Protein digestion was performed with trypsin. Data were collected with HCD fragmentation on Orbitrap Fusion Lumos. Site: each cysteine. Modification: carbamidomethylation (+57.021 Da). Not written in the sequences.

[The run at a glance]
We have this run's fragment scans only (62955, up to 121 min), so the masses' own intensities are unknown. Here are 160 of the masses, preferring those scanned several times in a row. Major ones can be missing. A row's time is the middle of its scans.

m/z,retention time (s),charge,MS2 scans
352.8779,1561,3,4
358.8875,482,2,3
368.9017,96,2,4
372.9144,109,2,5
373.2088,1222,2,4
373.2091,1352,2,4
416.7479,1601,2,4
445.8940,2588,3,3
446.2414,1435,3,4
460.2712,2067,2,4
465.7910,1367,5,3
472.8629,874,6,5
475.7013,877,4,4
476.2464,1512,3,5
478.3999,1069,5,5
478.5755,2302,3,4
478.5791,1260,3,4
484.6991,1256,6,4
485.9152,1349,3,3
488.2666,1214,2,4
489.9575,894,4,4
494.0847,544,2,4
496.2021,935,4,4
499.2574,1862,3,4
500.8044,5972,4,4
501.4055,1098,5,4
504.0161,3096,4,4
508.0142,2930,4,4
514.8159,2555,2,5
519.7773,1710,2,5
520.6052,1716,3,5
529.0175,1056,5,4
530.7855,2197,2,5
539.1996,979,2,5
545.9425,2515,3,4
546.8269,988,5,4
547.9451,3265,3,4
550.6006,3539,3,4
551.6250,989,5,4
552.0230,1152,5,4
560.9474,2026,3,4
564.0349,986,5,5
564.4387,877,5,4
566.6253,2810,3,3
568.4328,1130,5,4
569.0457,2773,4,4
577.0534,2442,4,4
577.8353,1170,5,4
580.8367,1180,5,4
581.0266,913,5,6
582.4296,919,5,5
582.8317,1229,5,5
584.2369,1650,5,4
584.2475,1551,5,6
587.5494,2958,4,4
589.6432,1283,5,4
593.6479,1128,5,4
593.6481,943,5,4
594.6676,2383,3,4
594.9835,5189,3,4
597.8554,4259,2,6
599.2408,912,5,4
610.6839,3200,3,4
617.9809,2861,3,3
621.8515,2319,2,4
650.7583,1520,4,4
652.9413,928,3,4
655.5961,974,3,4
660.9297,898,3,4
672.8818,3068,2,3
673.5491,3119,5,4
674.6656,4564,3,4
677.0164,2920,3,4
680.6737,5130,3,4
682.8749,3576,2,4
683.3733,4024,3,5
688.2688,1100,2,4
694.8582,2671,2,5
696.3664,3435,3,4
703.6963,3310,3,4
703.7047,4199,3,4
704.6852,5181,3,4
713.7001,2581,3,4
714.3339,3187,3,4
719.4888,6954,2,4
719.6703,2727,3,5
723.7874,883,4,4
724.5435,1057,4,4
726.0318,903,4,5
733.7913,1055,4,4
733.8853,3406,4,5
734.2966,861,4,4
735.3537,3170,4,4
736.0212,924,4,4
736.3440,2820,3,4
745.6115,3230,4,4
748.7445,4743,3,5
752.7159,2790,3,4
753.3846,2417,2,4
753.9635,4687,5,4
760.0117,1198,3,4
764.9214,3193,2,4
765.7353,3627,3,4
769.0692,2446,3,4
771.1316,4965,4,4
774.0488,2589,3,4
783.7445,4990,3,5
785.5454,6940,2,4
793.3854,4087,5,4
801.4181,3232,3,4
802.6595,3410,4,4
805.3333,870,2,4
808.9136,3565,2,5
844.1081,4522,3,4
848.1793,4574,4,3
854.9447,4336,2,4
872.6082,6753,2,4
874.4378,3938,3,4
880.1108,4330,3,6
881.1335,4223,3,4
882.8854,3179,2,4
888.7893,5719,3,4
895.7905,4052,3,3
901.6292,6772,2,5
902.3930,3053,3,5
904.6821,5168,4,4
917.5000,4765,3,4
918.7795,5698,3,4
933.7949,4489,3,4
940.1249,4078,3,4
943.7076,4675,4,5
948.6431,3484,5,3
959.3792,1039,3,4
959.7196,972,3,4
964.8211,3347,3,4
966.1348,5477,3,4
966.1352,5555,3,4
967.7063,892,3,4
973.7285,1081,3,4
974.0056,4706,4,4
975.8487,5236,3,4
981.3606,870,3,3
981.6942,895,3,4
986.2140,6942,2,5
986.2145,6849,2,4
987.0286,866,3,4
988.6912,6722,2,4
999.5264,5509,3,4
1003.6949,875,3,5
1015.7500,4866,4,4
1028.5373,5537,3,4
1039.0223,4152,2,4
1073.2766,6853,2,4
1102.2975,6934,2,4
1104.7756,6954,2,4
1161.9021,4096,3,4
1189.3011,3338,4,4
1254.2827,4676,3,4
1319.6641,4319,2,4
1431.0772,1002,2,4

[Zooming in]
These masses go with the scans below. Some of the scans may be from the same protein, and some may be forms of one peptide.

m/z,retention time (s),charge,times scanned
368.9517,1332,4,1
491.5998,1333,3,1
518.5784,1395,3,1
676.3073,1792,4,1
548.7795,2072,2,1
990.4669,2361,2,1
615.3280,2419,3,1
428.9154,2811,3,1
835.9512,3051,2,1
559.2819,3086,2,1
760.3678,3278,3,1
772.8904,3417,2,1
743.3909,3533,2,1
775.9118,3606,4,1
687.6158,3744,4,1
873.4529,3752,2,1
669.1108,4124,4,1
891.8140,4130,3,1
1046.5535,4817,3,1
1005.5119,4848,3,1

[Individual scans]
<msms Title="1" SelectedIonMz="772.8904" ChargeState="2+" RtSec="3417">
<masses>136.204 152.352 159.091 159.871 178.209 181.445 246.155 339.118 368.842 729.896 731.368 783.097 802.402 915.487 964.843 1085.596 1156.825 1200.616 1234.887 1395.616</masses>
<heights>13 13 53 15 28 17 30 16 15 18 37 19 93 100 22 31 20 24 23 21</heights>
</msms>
Candidates:
  TGWDGILAEQLDAR (strong, 90%)
Identified fragments:
* 246.155 = y2 +AR
* 731.368 = y6
* 802.402 = y7 +A
* 915.487 = y8 +L
* 1085.596 = y10 +GI
* 1200.616 = y11 +D
* 159.091 = imm(W)

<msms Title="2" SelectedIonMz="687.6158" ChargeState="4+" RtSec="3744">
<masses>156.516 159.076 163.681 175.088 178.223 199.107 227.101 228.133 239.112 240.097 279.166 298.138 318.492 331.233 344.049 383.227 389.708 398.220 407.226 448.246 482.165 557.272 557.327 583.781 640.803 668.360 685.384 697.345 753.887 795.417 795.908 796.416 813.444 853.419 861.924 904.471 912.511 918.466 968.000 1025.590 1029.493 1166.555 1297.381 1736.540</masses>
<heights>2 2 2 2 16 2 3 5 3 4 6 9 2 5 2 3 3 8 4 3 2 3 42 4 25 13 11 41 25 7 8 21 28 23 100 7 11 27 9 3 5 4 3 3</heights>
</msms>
Candidates: no reliable match

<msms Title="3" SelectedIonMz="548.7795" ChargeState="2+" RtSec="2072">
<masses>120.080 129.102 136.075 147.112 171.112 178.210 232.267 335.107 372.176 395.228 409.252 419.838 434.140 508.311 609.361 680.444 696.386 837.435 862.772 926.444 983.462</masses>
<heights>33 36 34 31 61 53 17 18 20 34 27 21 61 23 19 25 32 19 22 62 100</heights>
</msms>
Candidates:
  LGDDSTLTFK (very strong, 99%)
Identified fragments:
* 147.112 = y1 +K
* 395.228 = y3 +TF
* 508.311 = y4 +L
* 609.361 = y5 +T
* 696.386 = y6 +S
* 926.444 = y8 +DD
* 983.462 = y9 +G
* 171.112 = b2 +LG
* 129.102 = y1-H2O
* 120.080 = imm(F)

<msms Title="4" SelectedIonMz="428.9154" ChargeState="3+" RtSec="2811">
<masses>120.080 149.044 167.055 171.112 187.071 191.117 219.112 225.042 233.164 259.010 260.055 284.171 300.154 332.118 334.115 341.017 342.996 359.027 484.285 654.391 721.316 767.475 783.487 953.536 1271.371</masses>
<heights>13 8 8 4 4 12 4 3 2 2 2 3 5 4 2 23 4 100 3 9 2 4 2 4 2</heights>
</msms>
Candidates:
  AFLGELGLSLHK (very strong, 99%)
Identified fragments:
* 284.171 = y2 +HK
* 484.285 = y4 +SL
* 654.391 = y6 +GL
* 767.475 = y7 +L
* 953.536 = y9 +GE
* 219.112 = b2 +AF
* 191.117 = a2
* 300.154 = int. LGE
* 120.080 = imm(F)

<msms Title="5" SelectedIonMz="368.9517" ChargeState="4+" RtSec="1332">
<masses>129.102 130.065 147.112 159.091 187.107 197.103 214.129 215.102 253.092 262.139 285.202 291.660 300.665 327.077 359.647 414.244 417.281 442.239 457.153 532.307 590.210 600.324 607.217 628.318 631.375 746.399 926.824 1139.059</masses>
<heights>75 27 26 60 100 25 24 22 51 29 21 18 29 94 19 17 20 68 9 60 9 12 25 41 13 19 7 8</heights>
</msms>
Candidates:
  GRVEWVDVDAAKK (very strong, 99%)
Identified fragments:
* 147.112 = y1 +K
* 417.281 = y4 +AAK
* 532.307 = y5 +D
* 631.375 = y6 +V
* 746.399 = y7 +D
* 214.129 = b2 +GR
* 442.239 = b4 +VE
* 628.318 = b5 +W
* 129.102 = y1-H2O
* 197.103 = b2-NH3
* 285.202 = a3
* 414.244 = a4
* 600.324 = a5
* 187.107 = int. VD-CO
* 215.102 = int. VD
* 159.091 = imm(W)

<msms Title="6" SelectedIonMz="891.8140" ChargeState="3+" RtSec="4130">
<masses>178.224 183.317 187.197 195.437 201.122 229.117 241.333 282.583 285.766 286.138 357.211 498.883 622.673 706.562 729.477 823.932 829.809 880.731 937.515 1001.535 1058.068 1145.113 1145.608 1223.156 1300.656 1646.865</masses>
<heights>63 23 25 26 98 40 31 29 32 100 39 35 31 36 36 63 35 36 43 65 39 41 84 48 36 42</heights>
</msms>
Candidates:
  DLGVSSIELLPIHAFVNDQHLLDK (strong, 90%)
Identified fragments:
* 1646.865 = y14
* 823.932 = y14++
* 1001.535 = y17++ +ELL
* 1058.068 = y18++ +I
* 1145.113 = y20++ +SS
* 1223.156 = y22++ +GV
* 229.117 = b2 +DL
* 286.138 = b3 +G
* 357.211 = y3-H2O
* 201.122 = a2
* 1145.608 = y20++ isotope

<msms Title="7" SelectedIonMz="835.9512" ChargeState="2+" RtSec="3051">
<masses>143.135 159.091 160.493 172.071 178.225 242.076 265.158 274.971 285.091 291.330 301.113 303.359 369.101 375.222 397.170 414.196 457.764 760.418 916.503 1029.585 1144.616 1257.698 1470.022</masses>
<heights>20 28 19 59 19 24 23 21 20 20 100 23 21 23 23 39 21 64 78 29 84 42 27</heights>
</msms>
Candidates:
  NGEIIDLGVSQGLVEK (very strong, 99%)
Identified fragments:
* 375.222 = y3 +VEK
* 760.418 = y7
* 916.503 = y9 +GV
* 1029.585 = y10 +L
* 1144.616 = y11 +D
* 1257.698 = y12 +I
* 172.071 = b2 +NG
* 301.113 = b3 +E
* 414.196 = b4 +I
* 397.170 = b4-NH3

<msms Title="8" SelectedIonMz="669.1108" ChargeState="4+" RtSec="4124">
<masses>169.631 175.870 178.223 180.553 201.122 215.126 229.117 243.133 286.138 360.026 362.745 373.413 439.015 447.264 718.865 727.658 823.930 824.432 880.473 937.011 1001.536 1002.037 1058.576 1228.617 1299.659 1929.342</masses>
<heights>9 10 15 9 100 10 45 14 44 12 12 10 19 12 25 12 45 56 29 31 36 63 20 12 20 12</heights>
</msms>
The same neutral mass as scan 6, at another charge and at about the same time. Shared peaks include that scan's b2, b3, y14++ and y17++.
Candidates:
  DLGVSSIELLPIHAFVNDQHLLDK (strong, 90%)
Identified fragments:
* 1228.617 = y10
* 1299.659 = y11 +A
* 718.865 = y12++ +H
* 823.930 = y14++ +PI
* 880.473 = y15++ +L
* 937.011 = y16++ +L
* 1001.536 = y17++ +E
* 229.117 = b2 +DL
* 286.138 = b3 +G
* 201.122 = a2
* 243.133 = int. IE
* 824.432 = y14++ isotope
* 1002.037 = y17++ isotope

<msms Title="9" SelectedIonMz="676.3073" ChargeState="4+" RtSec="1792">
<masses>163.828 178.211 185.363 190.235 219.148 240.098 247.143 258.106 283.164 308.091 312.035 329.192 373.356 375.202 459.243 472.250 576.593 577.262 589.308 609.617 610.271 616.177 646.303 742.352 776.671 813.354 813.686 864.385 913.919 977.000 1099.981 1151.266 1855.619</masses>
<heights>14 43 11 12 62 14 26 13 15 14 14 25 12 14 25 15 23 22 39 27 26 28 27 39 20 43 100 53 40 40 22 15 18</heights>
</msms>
Candidates:
  FVQEDEQVDEGEQRDDFAHVPGR (strong, 90%)
Identified fragments:
* 329.192 = y3 +PGR
* 283.164 = y5++ +HV
* 742.352 = y13++
* 864.385 = y15++ +DE
* 576.593 = y15+++
* 913.919 = y16++ +V
* 609.617 = y16+++
* 1099.981 = y19++ +DEQ
* 776.671 = y20+++ +E
* 247.143 = b2 +FV
* 375.202 = b3 +Q
* 219.148 = a2
* 240.098 = int. QE-H2O
* 258.106 = int. QE

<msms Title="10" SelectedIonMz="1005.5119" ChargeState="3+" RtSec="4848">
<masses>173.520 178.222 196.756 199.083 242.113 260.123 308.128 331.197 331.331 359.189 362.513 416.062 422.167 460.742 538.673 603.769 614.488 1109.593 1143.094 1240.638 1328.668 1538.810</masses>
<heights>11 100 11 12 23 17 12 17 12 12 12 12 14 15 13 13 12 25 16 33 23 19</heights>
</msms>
Candidates:
  TTGVSGNLSSVGSDTLANLMTLWAEAYKK (weak, 60%)
Identified fragments:
* 1109.593 = y9
* 1240.638 = y10 +M
* 1538.810 = y13 +ANL
* 1143.094 = y21++
* 1328.668 = y25++
* 260.123 = b3 +TTG
* 359.189 = b4 +V
* 242.113 = b3-H2O
* 331.197 = a4

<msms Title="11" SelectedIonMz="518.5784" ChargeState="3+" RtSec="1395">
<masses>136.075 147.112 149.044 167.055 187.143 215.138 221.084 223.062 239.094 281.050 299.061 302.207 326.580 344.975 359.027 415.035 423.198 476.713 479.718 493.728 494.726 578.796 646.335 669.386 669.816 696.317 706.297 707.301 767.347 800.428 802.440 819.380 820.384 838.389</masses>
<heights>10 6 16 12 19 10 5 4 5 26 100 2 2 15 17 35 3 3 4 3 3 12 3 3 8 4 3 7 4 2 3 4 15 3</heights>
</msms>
Candidates:
  TNWADKAAYDEAAK (strong, 90%)
Identified fragments:
* 147.112 = y1 +K
* 696.317 = y6
* 767.347 = y7 +A
* 838.389 = y8 +A
* 669.816 = y12++
* 820.384 = y8-H2O
* 136.075 = imm(Y)

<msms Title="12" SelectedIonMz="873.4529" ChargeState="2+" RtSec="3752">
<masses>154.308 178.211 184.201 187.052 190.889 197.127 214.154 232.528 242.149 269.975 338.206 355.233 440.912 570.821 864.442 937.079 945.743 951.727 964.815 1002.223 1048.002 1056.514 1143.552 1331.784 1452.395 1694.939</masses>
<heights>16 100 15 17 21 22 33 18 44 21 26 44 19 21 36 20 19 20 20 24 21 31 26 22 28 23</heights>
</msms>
Candidates:
  QLLFTSPNYMAFVSK (strong, 85%)
Identified fragments:
* 1056.514 = y9
* 1143.552 = y10 +S
* 242.149 = b2 +QL
* 355.233 = b3 +L
* 338.206 = b3-NH3
* 214.154 = a2
* 864.442 = precursor-H2O++

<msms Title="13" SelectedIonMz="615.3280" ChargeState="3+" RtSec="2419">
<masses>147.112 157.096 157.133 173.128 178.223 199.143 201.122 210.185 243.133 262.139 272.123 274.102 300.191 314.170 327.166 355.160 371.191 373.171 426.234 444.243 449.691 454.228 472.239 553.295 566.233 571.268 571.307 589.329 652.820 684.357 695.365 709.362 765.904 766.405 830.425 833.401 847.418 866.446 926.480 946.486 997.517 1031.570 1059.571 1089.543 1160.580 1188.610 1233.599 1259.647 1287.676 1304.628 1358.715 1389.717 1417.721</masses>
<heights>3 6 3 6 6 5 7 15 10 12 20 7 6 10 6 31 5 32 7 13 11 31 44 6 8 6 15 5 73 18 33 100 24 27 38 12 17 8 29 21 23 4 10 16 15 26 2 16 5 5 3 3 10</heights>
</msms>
Candidates:
  LAQARLRLDSMSPEEK (very weak, 35%)
Identified fragments:
* 147.112 = y1 +K
* 1304.628 = y11
* 652.820 = y11++
* 766.405 = y13++ +AR
* 830.425 = y14++ +Q
* 571.268 = y5-H2O
* 157.133 = a2

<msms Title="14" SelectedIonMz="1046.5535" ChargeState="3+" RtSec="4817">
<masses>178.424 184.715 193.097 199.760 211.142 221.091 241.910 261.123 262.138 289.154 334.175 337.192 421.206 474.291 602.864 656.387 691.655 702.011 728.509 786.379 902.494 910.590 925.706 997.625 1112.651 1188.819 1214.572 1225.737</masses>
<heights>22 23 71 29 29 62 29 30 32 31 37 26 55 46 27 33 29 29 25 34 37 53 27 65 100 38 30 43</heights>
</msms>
Candidates:
  GYLSPYFVNKPDTM[+15.9949]VAELEGPLLLLVDK (weak, 60%)
Identified fragments:
* 262.138 = y2 +DK
* 474.291 = y4 +LV
* 910.590 = y8
* 221.091 = b2 +GY
* 334.175 = b3 +L
* 421.206 = b4 +S
* 193.097 = a2

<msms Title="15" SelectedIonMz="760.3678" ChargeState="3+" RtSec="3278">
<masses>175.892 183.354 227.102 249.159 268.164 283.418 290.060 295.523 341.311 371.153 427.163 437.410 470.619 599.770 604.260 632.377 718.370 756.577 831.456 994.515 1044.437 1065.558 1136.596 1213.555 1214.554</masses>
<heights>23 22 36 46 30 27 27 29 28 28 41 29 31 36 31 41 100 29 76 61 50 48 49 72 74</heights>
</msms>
Candidates:
  GDKGMNASPEGVAAYLSENAGKL (strong, 90%)
Identified fragments:
* 718.370 = y7
* 831.456 = y8 +L
* 994.515 = y9 +Y
* 1065.558 = y10 +A
* 1136.596 = y11 +A
* 1044.437 = b11
* 1214.554 = b13 +VA
* 227.102 = int. PE
* 371.153 = int. SPEG

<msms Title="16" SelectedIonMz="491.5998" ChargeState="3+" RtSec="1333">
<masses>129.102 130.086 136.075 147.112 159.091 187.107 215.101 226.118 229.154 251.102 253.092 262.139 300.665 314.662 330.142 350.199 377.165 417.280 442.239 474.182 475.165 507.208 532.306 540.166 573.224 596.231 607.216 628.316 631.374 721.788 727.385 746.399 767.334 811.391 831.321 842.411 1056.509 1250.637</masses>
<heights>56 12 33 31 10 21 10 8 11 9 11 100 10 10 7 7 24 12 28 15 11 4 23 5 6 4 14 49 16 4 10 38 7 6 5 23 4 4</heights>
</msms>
Same neutral mass as scan 5, in a different charge state and at about the same time. The peaks in common include that scan's b4, b5, y1, y4, y5, y6 and y7.
Candidates:
  GRVEWVDVDAAKK (very strong, 99%)
Identified fragments:
* 147.112 = y1 +K
* 417.280 = y4 +AAK
* 532.306 = y5 +D
* 631.374 = y6 +V
* 746.399 = y7 +D
* 442.239 = b4
* 628.316 = b5 +W
* 314.662 = b5++
* 727.385 = b6 +V
* 842.411 = b7 +D
* 1056.509 = b9 +VD
* 129.102 = y1-H2O
* 130.086 = y1-NH3
* 187.107 = int. VD-CO
* 215.101 = int. VD
* 159.091 = imm(W)

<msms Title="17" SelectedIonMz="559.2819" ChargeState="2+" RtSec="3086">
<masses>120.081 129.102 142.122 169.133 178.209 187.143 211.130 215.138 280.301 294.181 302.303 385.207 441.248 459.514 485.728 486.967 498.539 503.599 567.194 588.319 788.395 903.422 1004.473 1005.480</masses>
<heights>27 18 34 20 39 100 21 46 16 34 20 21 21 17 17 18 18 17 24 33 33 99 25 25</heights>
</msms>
Candidates:
  LTDAEFFFK (very strong, 99%)
Identified fragments:
* 294.181 = y2 +FK
* 441.248 = y3 +F
* 588.319 = y4 +F
* 788.395 = y6 +AE
* 903.422 = y7 +D
* 1004.473 = y8 +T
* 215.138 = b2 +LT
* 129.102 = y1-H2O
* 187.143 = a2
* 120.081 = imm(F)
* 1005.480 = y8 isotope

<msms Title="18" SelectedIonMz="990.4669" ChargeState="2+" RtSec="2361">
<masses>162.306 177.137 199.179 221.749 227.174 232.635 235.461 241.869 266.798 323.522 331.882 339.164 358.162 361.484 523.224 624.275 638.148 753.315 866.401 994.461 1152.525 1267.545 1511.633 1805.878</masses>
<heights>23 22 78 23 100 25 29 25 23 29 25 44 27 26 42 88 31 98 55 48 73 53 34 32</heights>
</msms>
Candidates:
  LILEDEDGTQLETSCTR (very strong, 99%)
Identified fragments:
* 523.224 = y4
* 624.275 = y5 +T
* 753.315 = y6 +E
* 866.401 = y7 +L
* 994.461 = y8 +Q
* 1152.525 = y10 +GT
* 1267.545 = y11 +D
* 1511.633 = y13 +DE
* 227.174 = b2 +LI
* 199.179 = a2
* 358.162 = int. LED

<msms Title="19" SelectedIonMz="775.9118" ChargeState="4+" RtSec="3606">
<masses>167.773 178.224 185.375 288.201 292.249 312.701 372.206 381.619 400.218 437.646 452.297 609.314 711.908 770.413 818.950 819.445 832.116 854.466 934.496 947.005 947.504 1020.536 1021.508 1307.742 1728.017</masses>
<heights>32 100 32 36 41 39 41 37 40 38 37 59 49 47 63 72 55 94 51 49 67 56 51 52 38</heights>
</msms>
Candidates:
  VMIHQPLGGFQGQATDIEIHAQEILNIK (weak, 60%)
Identified fragments:
* 1307.742 = y11
* 818.950 = y14++ +TDI
* 854.466 = y15++ +A
* 947.005 = y17++ +GQ
* 609.314 = b5
* 819.445 = b7 +PL
* 947.504 = y17++ isotope

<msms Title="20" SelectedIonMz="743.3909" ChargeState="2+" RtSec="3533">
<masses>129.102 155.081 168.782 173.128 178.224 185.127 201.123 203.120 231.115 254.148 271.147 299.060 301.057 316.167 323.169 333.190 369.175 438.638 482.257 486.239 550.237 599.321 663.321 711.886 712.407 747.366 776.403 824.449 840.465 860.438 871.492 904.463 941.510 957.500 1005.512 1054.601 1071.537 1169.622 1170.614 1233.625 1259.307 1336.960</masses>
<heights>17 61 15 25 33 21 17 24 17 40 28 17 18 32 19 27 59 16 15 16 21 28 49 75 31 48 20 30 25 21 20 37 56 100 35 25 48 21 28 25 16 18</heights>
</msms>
Candidates:
  LAMVNPIGLEDWK (very strong, 99%)
Identified fragments:
* 333.190 = y2 +WK
* 747.366 = y6
* 860.438 = y7 +I
* 957.500 = y8 +P
* 1071.537 = y9 +N
* 1170.614 = y10 +V
* 185.127 = b2 +LA
* 316.167 = b3 +M
* 129.102 = y1-H2O

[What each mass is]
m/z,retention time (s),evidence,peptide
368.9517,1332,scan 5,GRVEWVDVDAAKK
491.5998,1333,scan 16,GRVEWVDVDAAKK
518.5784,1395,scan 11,TNWADKAAYDEAAK
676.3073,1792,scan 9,FVQEDEQVDEGEQRDDFAHVPGR
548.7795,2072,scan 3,LGDDSTLTFK
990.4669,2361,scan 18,LILEDEDGTQLETSCTR
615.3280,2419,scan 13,LAQARLRLDSMSPEEK (only a guess)
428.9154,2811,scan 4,AFLGELGLSLHK
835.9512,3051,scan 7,NGEIIDLGVSQGLVEK
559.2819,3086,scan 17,LTDAEFFFK
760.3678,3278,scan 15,GDKGMNASPEGVAAYLSENAGKL
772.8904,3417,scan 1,TGWDGILAEQLDAR
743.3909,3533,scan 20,LAMVNPIGLEDWK
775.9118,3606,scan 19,VMIHQPLGGFQGQATDIEIHAQEILNIK (uncertain)
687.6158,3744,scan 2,unlabelled
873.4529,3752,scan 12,QLLFTSPNYMAFVSK
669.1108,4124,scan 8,DLGVSSIELLPIHAFVNDQHLLDK
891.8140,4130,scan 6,DLGVSSIELLPIHAFVNDQHLLDK
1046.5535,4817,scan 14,GYLSPYFVNKPDTM[+15.9949]VAELEGPLLLLVDK (uncertain)
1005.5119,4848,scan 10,TTGVSGNLSSVGSDTLANLMTLWAEAYKK (uncertain)